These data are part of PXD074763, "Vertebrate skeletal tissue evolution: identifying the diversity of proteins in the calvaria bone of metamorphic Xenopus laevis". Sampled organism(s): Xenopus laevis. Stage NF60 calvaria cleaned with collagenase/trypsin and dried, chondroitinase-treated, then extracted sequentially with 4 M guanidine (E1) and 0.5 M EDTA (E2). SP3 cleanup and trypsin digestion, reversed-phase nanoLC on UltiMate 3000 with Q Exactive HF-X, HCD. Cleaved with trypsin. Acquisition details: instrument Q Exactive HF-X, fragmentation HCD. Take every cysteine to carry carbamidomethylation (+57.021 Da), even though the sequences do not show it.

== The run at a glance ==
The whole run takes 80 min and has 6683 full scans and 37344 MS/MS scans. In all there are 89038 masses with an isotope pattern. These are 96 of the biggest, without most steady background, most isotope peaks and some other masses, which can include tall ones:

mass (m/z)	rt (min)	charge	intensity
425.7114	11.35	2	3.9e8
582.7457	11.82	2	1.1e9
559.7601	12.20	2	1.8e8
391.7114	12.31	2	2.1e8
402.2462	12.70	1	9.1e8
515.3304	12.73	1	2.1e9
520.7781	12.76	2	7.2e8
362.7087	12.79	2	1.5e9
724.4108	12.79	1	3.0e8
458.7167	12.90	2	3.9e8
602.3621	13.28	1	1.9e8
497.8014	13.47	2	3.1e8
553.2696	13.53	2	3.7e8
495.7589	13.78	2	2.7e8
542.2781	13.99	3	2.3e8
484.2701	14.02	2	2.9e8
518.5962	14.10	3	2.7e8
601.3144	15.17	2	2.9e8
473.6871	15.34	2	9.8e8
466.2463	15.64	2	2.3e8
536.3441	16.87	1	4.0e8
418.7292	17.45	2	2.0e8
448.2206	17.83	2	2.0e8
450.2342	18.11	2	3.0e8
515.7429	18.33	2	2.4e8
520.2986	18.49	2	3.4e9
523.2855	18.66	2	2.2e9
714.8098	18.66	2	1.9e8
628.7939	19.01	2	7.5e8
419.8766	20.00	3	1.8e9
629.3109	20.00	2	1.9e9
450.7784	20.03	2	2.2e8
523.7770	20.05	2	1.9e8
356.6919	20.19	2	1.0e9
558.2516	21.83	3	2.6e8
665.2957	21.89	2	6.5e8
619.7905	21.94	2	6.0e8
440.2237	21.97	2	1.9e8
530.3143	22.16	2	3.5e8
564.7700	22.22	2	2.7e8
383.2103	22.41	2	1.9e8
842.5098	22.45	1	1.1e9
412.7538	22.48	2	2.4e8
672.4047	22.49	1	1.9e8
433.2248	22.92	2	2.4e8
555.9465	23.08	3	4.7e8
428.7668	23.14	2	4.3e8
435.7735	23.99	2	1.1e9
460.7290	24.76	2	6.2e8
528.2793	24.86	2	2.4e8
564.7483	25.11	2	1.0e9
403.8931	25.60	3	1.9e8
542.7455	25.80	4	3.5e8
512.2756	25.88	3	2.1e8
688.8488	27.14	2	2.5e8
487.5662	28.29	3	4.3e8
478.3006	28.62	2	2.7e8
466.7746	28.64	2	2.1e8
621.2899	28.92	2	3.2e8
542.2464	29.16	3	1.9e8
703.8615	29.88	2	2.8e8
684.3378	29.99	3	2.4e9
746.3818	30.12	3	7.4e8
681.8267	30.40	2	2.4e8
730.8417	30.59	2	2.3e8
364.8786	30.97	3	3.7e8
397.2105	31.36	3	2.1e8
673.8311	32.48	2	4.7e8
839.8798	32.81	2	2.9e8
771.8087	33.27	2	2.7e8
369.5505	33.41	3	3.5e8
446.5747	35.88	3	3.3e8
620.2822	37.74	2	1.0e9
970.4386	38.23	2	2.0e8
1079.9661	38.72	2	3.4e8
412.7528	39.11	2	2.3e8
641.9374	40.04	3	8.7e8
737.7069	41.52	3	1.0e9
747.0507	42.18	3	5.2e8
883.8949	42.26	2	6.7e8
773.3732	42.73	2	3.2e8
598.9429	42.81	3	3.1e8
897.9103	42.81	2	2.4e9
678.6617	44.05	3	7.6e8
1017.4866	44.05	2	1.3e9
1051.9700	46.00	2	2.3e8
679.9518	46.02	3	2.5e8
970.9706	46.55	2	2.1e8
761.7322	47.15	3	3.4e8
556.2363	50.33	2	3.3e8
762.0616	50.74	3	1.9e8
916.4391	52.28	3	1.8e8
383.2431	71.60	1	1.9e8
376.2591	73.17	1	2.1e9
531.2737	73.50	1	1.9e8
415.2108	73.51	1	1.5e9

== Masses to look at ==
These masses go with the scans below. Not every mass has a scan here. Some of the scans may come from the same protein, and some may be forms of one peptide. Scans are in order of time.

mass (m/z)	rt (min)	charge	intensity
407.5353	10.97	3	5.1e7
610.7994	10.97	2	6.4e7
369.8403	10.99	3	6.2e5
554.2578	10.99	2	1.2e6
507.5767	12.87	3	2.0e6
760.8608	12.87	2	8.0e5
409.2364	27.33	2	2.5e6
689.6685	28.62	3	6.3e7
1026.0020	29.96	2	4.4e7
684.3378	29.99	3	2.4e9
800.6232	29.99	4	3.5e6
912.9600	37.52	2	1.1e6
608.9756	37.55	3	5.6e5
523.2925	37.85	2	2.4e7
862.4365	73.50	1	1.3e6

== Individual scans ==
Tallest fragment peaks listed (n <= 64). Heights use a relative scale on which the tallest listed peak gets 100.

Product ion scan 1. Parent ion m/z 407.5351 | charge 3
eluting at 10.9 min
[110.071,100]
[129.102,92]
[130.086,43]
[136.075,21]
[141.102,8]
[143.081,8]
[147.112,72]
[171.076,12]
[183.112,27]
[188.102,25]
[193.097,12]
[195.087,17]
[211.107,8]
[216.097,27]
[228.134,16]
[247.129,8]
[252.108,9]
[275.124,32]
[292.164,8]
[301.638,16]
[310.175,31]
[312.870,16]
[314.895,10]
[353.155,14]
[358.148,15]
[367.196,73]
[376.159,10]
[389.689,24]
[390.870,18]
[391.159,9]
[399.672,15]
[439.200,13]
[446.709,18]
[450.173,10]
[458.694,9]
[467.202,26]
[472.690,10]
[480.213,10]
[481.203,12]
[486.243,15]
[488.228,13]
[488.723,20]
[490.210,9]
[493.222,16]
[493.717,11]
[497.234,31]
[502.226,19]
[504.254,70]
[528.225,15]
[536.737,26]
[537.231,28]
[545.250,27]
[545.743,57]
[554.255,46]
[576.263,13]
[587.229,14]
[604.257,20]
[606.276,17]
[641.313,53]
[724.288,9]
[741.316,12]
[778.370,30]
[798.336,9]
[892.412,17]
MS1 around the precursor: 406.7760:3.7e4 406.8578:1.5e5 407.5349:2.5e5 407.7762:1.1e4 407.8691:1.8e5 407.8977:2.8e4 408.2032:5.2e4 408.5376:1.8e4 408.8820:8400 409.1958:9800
Proposed sequence: INTNHHHGYK (confidence 0.99)
Fragment ions: 110.071 imm H | 129.102 y1-H2O | 130.086 y1-NH3 | 136.075 imm Y | 147.112 y1 | 188.102 internal NT-CO | 195.087 internal HG | 211.107 b2-NH3 | 216.097 internal NT | 228.134 b2 | 247.129 internal HH-CO | 252.108 internal NH | 275.124 internal HH | 292.164 y2-H2O | 310.175 y2 | 353.155 internal TNH | 358.148 internal HGY | 367.196 y3 | 389.689 y6²⁺ | 446.709 y7²⁺ | 486.243 y4-H2O | 488.228 y8-H2O²⁺ | 488.723 y8-NH3²⁺ | 490.210 internal TNHH | 497.234 y8²⁺ | 504.254 y4 | 545.250 y9-H2O²⁺ | 545.743 y9-NH3²⁺ | 554.255 y9²⁺ | 641.313 y5 | 778.370 y6 | 892.412 y7

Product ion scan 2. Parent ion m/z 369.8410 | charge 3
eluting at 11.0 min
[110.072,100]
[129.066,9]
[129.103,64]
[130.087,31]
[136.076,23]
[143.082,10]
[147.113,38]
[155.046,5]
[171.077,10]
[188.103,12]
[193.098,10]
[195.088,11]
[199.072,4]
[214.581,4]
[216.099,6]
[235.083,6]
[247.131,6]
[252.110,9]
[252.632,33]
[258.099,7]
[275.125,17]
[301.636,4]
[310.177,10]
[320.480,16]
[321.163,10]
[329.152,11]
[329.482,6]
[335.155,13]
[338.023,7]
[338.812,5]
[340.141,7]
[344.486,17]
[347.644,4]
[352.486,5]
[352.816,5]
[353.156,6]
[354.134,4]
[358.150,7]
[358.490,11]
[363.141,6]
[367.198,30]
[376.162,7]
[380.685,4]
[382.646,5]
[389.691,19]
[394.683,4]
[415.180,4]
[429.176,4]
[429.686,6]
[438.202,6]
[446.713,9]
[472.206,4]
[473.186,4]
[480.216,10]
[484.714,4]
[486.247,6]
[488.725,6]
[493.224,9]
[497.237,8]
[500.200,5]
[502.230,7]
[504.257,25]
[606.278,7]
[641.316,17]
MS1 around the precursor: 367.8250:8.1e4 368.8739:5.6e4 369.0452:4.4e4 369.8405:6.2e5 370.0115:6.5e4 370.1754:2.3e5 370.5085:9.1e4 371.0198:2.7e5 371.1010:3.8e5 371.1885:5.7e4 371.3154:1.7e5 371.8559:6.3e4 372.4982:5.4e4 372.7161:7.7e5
Compared with scan 1, the neutral mass is about 113.08 Da lighter. The two peak together, so the shorter may have broken off the longer in the ion source. Shared peaks include scan 1's y1, y2, y3, y4, y5, y6²⁺, y7²⁺ and y8²⁺.
Proposed sequence: NTNHHHGYK (confidence 0.99)
Fragment ions: 110.072 imm H | 129.103 y1-H2O | 130.087 y1-NH3 | 136.076 imm Y | 147.113 y1 | 188.103 a2 | 195.088 internal HG | 199.072 b2-NH3 | 216.099 b2 | 247.131 internal HH-CO | 252.110 internal NH | 252.632 y4²⁺ | 275.125 internal HH | 310.177 y2 | 321.163 y5²⁺ | 353.156 internal TNH | 358.150 internal HGY | 367.198 y3 | 389.691 y6²⁺ | 438.202 y7-NH3²⁺ | 446.713 y7²⁺ | 486.247 y4-H2O | 488.725 y8-NH3²⁺ | 497.237 y8²⁺ | 504.257 y4 | 641.316 y5

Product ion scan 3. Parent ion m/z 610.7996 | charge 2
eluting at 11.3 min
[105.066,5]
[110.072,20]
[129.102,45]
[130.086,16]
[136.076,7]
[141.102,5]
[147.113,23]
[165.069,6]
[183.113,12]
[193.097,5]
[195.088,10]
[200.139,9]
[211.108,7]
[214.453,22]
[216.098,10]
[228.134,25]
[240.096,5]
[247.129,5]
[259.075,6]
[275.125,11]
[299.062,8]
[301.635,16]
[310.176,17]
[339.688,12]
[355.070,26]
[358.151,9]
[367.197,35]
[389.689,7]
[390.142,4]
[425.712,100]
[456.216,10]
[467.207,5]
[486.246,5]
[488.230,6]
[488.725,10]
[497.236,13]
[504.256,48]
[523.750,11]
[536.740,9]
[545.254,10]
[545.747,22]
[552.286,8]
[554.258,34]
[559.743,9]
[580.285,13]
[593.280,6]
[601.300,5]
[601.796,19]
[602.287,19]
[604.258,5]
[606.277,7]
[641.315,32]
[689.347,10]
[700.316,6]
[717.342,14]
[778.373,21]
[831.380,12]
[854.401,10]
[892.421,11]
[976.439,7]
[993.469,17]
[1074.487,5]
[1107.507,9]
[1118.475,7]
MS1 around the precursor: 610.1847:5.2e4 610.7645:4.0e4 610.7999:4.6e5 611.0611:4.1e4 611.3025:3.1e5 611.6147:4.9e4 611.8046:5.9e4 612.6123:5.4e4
Same neutral mass as scan 1, in a different charge state and at about the same time. Shared peaks include that scan's y3, y4, y5, y6, y6²⁺, y7, y8²⁺ and y9²⁺.
Proposed sequence: INTNHHHGYK (confidence 0.99)
Fragment ions: 110.072 imm H | 129.102 y1-H2O | 130.086 y1-NH3 | 136.076 imm Y | 147.113 y1 | 195.088 internal HG | 200.139 a2 | 211.108 b2-NH3 | 216.098 internal NT | 228.134 b2 | 247.129 internal HH-CO | 275.125 internal HH | 310.176 y2 | 358.151 internal HGY | 367.197 y3 | 389.689 y6²⁺ | 456.216 b8²⁺ | 486.246 y4-H2O | 488.230 y8-H2O²⁺ | 488.725 y8-NH3²⁺ | 497.236 y8²⁺ | 504.256 y4 | 545.254 y9-H2O²⁺ | 545.747 y9-NH3²⁺ | 552.286 a5 | 554.258 y9²⁺ | 580.285 b5 | 601.796 prec-H2O²⁺ | 602.287 prec-NH3²⁺ | 641.315 y5 | 689.347 a6 | 700.316 b6-NH3 | 717.342 b6 | 778.373 y6 | 854.401 b7 | 892.421 y7 | 976.439 y8-NH3 | 993.469 y8 | 1074.487 b9 | 1107.507 y9

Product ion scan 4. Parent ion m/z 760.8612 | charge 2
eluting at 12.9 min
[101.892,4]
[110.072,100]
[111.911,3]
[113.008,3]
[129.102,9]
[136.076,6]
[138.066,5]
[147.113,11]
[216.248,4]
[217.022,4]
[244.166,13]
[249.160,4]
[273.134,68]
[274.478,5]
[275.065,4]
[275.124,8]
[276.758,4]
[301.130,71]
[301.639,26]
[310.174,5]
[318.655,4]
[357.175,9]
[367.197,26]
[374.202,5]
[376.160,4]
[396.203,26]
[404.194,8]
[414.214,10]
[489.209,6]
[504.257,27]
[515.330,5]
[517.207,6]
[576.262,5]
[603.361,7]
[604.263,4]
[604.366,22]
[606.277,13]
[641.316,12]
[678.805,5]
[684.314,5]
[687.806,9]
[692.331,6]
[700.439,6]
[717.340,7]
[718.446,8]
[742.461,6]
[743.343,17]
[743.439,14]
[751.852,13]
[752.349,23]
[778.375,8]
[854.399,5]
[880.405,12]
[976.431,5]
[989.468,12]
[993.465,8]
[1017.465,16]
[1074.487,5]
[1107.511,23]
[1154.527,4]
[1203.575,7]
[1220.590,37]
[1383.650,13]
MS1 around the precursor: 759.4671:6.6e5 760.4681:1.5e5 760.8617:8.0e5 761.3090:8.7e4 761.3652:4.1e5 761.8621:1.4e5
Compared with scan 3, this peptide measures about 300.12 Da heavier. The peaks in common include that scan's y1, y2, y3, y4, y5, y6, y8 and y9. Moved by the same mass, divided by the ion's charge: that scan's b5 to 880.405 (b7 here), b6 to 1017.465 (b8 here), b7 to 1154.527 (b9 here), b8²⁺ to 606.277 (b10²⁺ here).
Proposed sequence: HYINTNHHHGYK (confidence 0.99)
Fragment ions: 110.072 imm H | 129.102 y1-H2O | 136.076 imm Y | 147.113 y1 | 273.134 a2 | 275.124 internal HH | 301.130 b2 | 310.174 y2 | 367.197 y3 | 396.203 b3-H2O | 414.214 b3 | 504.257 y4 | 606.277 b10²⁺ | 641.316 y5 | 678.805 b11-H2O²⁺ | 687.806 b11²⁺ | 692.331 y11²⁺ | 743.343 b6 | 751.852 prec-H2O²⁺ | 752.349 prec-NH3²⁺ | 778.375 y6 | 880.405 b7 | 976.431 y8-NH3 | 989.468 a8 | 993.465 y8 | 1017.465 b8 | 1107.511 y9 | 1154.527 b9 | 1203.575 y10-NH3 | 1220.590 y10 | 1383.650 y11

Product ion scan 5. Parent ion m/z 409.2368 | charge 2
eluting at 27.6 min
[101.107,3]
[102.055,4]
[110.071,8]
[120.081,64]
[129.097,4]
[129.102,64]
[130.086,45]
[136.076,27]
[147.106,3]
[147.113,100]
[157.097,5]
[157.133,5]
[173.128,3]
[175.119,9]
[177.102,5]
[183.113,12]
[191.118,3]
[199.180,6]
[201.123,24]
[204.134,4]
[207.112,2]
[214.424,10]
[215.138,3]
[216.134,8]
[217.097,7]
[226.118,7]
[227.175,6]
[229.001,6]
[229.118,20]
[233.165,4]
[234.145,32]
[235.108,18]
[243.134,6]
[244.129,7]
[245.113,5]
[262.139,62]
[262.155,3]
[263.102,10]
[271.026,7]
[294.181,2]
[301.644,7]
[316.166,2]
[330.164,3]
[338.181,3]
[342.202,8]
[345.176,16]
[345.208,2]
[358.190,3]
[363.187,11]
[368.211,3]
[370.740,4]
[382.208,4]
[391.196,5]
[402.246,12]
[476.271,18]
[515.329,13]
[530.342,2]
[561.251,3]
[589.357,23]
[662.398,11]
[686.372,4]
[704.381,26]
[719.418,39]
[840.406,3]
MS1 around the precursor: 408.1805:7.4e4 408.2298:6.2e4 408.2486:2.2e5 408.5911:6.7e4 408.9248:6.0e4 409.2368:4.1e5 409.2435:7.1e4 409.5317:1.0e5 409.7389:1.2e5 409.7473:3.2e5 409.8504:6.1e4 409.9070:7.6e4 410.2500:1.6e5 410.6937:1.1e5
Proposed sequence: LDLLESK (confidence 0.99)
Fragment ions: 101.107 imm K | 102.055 imm E | 129.102 y1-H2O | 130.086 y1-NH3 | 147.113 y1 | 201.123 a2 | 216.134 y2-H2O | 229.118 b2 | 234.145 y2 | 330.164 internal LES | 342.202 b3 | 345.176 y3-H2O | 363.187 y3 | 476.271 y4 | 589.357 y5 | 686.372 y6-H2O | 704.381 y6

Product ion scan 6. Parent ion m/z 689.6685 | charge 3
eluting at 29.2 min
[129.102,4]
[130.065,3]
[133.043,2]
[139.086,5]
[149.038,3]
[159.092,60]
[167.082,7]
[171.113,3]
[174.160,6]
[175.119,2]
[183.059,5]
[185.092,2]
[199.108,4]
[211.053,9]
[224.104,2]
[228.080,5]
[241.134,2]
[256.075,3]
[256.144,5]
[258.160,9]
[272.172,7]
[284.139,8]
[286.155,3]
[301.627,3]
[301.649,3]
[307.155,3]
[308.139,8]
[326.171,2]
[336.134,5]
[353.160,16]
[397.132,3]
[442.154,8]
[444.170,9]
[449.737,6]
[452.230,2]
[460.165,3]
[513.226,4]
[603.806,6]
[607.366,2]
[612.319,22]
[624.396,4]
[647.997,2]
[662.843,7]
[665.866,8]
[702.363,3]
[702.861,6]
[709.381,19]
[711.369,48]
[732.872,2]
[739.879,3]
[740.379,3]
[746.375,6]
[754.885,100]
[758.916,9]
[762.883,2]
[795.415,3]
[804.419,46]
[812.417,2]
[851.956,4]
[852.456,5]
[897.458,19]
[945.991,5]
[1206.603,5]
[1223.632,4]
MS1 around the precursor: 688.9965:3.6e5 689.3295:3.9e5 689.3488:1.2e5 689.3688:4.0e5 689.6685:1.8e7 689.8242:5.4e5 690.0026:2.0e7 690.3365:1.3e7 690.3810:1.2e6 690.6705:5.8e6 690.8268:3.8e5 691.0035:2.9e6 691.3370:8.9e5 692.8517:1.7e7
Proposed sequence: unassigned

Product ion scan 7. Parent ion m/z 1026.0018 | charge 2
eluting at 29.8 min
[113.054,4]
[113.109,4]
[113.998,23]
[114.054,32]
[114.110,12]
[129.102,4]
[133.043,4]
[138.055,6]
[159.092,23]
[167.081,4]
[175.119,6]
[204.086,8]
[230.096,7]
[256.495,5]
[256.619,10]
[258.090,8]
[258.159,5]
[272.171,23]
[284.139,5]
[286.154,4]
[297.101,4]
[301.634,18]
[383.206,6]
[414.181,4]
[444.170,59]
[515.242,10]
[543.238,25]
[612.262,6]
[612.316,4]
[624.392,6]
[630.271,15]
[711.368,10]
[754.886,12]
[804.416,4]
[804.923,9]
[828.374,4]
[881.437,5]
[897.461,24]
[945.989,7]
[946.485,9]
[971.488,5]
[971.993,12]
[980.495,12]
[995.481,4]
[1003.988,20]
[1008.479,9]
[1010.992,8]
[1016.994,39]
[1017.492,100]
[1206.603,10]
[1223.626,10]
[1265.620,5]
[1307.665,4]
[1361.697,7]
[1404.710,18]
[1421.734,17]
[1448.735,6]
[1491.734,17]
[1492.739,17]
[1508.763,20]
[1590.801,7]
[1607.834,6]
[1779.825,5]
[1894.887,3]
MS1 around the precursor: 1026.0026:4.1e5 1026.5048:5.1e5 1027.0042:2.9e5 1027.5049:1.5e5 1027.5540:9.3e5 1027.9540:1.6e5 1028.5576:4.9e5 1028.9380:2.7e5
Proposed sequence: CPWVSPTPVENCPVRPR (confidence 0.99)
Fragment ions: 133.043 a1 | 159.092 imm W | 175.119 y1 | 230.096 a2 | 258.090 b2 | 258.159 internal WV-CO | 272.171 y2 | 284.139 internal PW | 286.154 internal WV | 383.206 internal PWV | 444.170 b3 | 515.242 a4 | 543.238 b4 | 612.262 b5-H2O | 612.316 y10²⁺ | 624.392 y5 | 630.271 b5 | 711.368 y12²⁺ | 754.886 y13²⁺ | 804.416 y14²⁺ | 828.374 b7 | 881.437 y7-NH3 | 897.461 y15²⁺ | 945.989 y16²⁺ | 946.485 y16²⁺ isotope | 1016.994 prec-H2O²⁺ | 1017.492 prec-NH3²⁺ | 1206.603 y10-NH3 | 1223.626 y10 | 1307.665 y11-NH3 | 1404.710 y12-NH3 | 1421.734 y12 | 1491.734 y13-NH3 | 1492.739 y13-NH3 isotope | 1508.763 y13 | 1590.801 y14-NH3 | 1607.834 y14 | 1779.825 b15

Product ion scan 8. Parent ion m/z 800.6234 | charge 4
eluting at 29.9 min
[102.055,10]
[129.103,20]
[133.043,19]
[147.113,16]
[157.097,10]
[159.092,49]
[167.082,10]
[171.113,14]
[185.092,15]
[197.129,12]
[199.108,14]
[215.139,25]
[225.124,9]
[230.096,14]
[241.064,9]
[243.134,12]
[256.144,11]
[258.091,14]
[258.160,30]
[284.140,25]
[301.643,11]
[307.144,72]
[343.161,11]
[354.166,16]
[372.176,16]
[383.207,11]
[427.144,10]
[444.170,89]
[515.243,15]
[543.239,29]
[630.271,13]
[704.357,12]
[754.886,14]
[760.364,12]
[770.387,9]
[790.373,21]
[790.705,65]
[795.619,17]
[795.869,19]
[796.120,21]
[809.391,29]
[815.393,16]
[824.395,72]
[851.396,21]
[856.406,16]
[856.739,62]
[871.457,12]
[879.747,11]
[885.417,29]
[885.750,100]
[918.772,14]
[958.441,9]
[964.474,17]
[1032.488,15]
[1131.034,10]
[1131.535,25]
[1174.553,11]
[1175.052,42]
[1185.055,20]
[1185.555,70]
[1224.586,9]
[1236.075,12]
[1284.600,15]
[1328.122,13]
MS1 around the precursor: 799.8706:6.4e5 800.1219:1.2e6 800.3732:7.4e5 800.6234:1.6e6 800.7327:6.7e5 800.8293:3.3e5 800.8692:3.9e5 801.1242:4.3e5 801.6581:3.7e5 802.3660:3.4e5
Proposed sequence: CPWVSPTPVENCPVRPREEQAVEGDCK via the M+3 peak (confidence 0.75) or CPWVSPTPVEN[Deamidated]CPVRPREEQAVEGDCK via the M+2 peak (confidence 0.10)
The extra dalton could be deamidation or an isotope peak.
Fragment ions (first sequence): 102.055 imm E | 129.103 y1-H2O | 133.043 a1 | 147.113 y1 | 159.092 imm W | 230.096 a2 | 258.091 b2 | 307.144 y2 | 343.161 internal VEN | 383.207 internal PWV | 444.170 b3 | 515.243 a4 | 543.239 b4 | 630.271 b5 | 790.373 y20³⁺ | 790.705 y20³⁺ isotope | 795.619 prec-NH3⁴⁺ | 795.869 prec-NH3⁴⁺ isotope | 796.120 prec-NH3⁴⁺ 2nd isotope | 856.406 y22³⁺ | 856.739 y22³⁺ isotope | 1185.055 y20²⁺ | 1185.555 y20²⁺ isotope

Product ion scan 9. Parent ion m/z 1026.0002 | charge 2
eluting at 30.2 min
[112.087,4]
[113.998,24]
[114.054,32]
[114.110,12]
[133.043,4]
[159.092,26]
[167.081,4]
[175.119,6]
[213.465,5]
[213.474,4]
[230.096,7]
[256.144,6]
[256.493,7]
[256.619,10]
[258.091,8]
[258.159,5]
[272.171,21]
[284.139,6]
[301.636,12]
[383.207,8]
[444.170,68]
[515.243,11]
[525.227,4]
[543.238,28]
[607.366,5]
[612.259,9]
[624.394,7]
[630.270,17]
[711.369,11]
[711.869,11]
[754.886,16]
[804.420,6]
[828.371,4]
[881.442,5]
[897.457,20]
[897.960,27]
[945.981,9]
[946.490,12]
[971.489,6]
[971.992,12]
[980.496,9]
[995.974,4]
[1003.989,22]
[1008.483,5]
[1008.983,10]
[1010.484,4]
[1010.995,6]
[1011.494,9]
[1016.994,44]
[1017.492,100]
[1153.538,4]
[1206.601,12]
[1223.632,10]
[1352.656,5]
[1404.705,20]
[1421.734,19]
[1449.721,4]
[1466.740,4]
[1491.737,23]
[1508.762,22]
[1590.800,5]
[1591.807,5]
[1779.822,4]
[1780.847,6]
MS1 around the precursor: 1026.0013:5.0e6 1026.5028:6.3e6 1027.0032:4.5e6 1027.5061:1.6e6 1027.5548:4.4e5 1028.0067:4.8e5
The same precursor as scan 7 and at about the same time. The peaks in common include scan 7's y10, y12, y12²⁺, y13, y13²⁺, y14²⁺, y15²⁺ and y16²⁺.
Proposed sequence: CPWVSPTPVENCPVRPR (confidence 0.99)
Fragment ions: 112.087 imm R-NH3 | 133.043 a1 | 159.092 imm W | 175.119 y1 | 230.096 a2 | 256.144 internal PW-CO | 258.091 b2 | 272.171 y2 | 284.139 internal PW | 383.207 internal PWV | 444.170 b3 | 515.243 a4 | 525.227 b4-H2O | 543.238 b4 | 607.366 y5-NH3 | 612.259 b5-H2O | 624.394 y5 | 630.270 b5 | 711.369 y12²⁺ | 711.869 y12²⁺ isotope | 754.886 y13²⁺ | 804.420 y14²⁺ | 828.371 b7 | 881.442 y7-NH3 | 897.457 y15²⁺ | 897.960 y15²⁺ isotope | 945.981 y16²⁺ | 946.490 y16²⁺ isotope | 1010.484 y8-NH3 | 1016.994 prec-H2O²⁺ | 1017.492 prec-NH3²⁺ | 1153.538 b10 | 1206.601 y10-NH3 | 1223.632 y10 | 1404.705 y12-NH3 | 1421.734 y12 | 1491.737 y13-NH3 | 1508.762 y13 | 1590.800 y14-NH3 | 1591.807 y14-NH3 isotope | 1779.822 b15

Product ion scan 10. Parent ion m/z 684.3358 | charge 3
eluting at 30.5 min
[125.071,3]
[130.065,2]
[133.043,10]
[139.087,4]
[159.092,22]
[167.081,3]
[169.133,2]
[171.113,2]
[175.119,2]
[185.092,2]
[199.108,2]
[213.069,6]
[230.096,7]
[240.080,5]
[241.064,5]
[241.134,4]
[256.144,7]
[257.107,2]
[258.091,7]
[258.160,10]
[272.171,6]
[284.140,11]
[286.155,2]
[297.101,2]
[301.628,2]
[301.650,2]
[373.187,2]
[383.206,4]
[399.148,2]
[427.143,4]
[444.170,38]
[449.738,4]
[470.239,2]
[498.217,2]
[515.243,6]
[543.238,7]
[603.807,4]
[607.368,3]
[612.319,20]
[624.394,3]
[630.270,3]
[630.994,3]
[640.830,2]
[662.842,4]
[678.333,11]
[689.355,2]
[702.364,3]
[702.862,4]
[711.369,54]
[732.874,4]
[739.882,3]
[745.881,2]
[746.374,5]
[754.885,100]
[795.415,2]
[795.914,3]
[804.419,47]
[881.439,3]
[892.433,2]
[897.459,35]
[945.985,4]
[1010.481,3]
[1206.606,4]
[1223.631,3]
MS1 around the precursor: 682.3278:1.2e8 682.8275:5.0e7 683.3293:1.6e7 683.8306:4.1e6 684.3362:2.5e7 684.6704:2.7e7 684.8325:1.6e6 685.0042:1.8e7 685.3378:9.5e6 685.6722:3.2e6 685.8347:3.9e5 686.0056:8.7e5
Same neutral mass as scan 9, at another charge and at about the same time. The peaks in common include that scan's y2, y5, y10, y12²⁺, y13²⁺, y14²⁺, y15²⁺ and y16²⁺.
Proposed sequence: CPWVSPTPVENCPVRPR (confidence 0.99)
Fragment ions: 133.043 a1 | 159.092 imm W | 167.081 internal SP-H2O | 171.113 internal PT-CO | 175.119 y1 | 185.092 internal SP | 199.108 internal PT | 230.096 a2 | 240.080 b2-H2O | 256.144 internal PW-CO | 258.091 b2 | 258.160 internal WV-CO | 272.171 y2 | 284.140 internal PW | 286.155 internal WV | 373.187 internal WVS | 383.206 internal PWV | 444.170 b3 | 449.738 y7²⁺ | 470.239 internal PWVS | 515.243 a4 | 543.238 b4 | 603.807 y10-NH3²⁺ | 607.368 y5-NH3 | 612.319 y10²⁺ | 624.394 y5 | 630.270 b5 | 630.994 y16³⁺ | 662.842 y11²⁺ | 678.333 prec-H2O³⁺ | 702.364 y12-H2O²⁺ | 702.862 y12-NH3²⁺ | 711.369 y12²⁺ | 745.881 y13-H2O²⁺ | 746.374 y13-NH3²⁺ | 754.885 y13²⁺ | 795.415 y14-H2O²⁺ | 795.914 y14-H2O²⁺ isotope | 804.419 y14²⁺ | 881.439 y7-NH3 | 897.459 y15²⁺ | 945.985 y16²⁺ | 1010.481 y8-NH3 | 1206.606 y10-NH3 | 1223.631 y10

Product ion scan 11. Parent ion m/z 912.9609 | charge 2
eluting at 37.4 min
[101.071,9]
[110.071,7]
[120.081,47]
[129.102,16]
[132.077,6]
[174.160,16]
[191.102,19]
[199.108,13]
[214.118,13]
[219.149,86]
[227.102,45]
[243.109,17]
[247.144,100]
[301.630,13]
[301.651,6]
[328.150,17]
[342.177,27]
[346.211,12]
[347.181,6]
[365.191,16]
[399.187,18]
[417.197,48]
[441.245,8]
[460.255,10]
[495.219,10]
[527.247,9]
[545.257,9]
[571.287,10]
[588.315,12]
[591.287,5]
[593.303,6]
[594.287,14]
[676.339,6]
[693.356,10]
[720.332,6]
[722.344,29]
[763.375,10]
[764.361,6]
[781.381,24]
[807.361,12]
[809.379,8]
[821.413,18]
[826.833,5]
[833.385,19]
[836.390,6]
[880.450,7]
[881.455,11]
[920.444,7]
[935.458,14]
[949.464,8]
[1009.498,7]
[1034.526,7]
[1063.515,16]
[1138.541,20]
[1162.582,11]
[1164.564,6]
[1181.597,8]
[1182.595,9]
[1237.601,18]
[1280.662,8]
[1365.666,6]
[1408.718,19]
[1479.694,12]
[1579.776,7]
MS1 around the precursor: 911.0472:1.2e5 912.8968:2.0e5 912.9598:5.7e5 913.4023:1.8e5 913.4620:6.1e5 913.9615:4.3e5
Proposed sequence: FVVNQVEEVHVQPETA (confidence 0.99)
Fragment ions: 101.071 imm Q | 110.071 imm H | 120.081 imm F | 191.102 y2 | 199.108 internal PE-CO | 214.118 internal VN | 219.149 a2 | 227.102 internal PE | 243.109 internal NQ | 247.144 b2 | 328.150 internal PET | 342.177 internal VNQ | 346.211 b3 | 365.191 internal HVQ | 399.187 y4-H2O | 417.197 y4 | 441.245 internal VVNQ | 460.255 b4 | 495.219 internal EEVH | 527.247 y5-H2O | 545.257 y5 | 571.287 b5-NH3 | 588.315 b5 | 763.375 y7-H2O | 764.361 y7-NH3 | 781.381 y7 | 880.450 y8 | 1009.498 y9 | 1138.541 y10 | 1164.564 b10-NH3 | 1181.597 b10 | 1182.595 b10 isotope | 1237.601 y11 | 1280.662 b11 | 1365.666 y12 | 1408.718 b12 | 1479.694 y13

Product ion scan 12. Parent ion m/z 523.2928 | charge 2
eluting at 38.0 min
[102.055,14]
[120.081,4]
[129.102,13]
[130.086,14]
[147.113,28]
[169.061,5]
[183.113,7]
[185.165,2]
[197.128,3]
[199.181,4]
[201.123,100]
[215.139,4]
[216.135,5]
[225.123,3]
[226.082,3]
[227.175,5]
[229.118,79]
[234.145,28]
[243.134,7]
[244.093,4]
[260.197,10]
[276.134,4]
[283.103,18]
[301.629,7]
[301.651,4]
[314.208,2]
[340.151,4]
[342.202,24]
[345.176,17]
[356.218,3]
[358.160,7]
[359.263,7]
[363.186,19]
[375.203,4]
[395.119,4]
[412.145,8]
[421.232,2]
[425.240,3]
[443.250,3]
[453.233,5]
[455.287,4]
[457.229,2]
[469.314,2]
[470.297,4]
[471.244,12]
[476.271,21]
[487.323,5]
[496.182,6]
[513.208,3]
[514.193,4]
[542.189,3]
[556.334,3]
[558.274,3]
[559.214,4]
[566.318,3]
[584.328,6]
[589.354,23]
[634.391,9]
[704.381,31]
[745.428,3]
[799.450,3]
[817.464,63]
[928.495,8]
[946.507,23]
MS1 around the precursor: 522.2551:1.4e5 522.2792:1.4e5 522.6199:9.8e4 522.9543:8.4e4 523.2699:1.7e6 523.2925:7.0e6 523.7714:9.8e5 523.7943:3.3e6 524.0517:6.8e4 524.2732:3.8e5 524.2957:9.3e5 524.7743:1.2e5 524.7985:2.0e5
Relative to scan 5, the neutral mass is about 228.11 Da heavier. Shared peaks include that scan's y1, y2, y3, y4, y5 and y6. Moved by the same mass: scan 5's b2 to 457.229 (b4 here).
Proposed sequence: VELDLLESK (confidence 0.99)
Fragment ions: 102.055 imm E | 129.102 y1-H2O | 130.086 y1-NH3 | 147.113 y1 | 199.181 internal LL-CO | 201.123 a2 | 215.139 internal EL-CO | 216.135 y2-H2O | 225.123 internal EL-H2O | 227.175 internal LL | 229.118 b2 | 234.145 y2 | 243.134 internal EL | 314.208 a3 | 340.151 internal ELD-H2O | 342.202 b3 | 345.176 y3-H2O | 356.218 internal LLE | 358.160 internal ELD | 363.186 y3 | 443.250 internal LLES | 455.287 internal LDLL | 457.229 b4 | 471.244 internal ELDL | 476.271 y4 | 589.354 y5 | 704.381 y6 | 799.450 y7-H2O | 817.464 y7 | 928.495 y8-H2O | 946.507 y8

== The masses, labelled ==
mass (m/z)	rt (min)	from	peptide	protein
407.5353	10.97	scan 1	INTNHHHGYK	Cystatin fetuin-A-type domain-containing protein (A0A974CTW0)
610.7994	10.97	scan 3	INTNHHHGYK	Cystatin fetuin-A-type domain-containing protein (A0A974CTW0)
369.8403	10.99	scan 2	NTNHHHGYK	Cystatin fetuin-A-type domain-containing protein (A0A974CTW0)
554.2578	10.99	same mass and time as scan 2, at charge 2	NTNHHHGYK	Cystatin fetuin-A-type domain-containing protein (A0A974CTW0)
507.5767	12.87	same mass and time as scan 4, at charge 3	HYINTNHHHGYK	Cystatin fetuin-A-type domain-containing protein (A0A974CTW0)
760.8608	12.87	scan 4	HYINTNHHHGYK	Cystatin fetuin-A-type domain-containing protein (A0A974CTW0)
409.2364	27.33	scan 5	LDLLESK	Cystatin fetuin-A-type domain-containing protein (A0A974CTW0)
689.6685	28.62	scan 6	unknown	-
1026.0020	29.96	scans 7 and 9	CPWVSPTPVENCPVRPR	Cystatin fetuin-A-type domain-containing protein (A0A974CTW0)
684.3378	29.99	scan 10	CPWVSPTPVENCPVRPR	Cystatin fetuin-A-type domain-containing protein (A0A974CTW0)
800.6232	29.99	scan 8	CPWVSPTPVENCPVRPREEQAVEGDCK via the M+3 peak (uncertain)	Cystatin fetuin-A-type domain-containing protein (A0A974CTW0)
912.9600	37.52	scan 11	FVVNQVEEVHVQPETA	Cystatin fetuin-A-type domain-containing protein (A0A974CTW0)
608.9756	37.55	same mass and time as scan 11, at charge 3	FVVNQVEEVHVQPETA	Cystatin fetuin-A-type domain-containing protein (A0A974CTW0)
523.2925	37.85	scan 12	VELDLLESK	Cystatin fetuin-A-type domain-containing protein (A0A974CTW0)
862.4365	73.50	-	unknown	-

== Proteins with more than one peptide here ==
- Scans 1, 2, 3, 4, 5, 7, 8, 9, 10, 11 and 12: 8 peptides of Cystatin fetuin-A-type domain-containing protein (XELAEV_18029649mg, A0A974CTW0). These scans cover residues 62-89 and 96-131 of its 355 residues.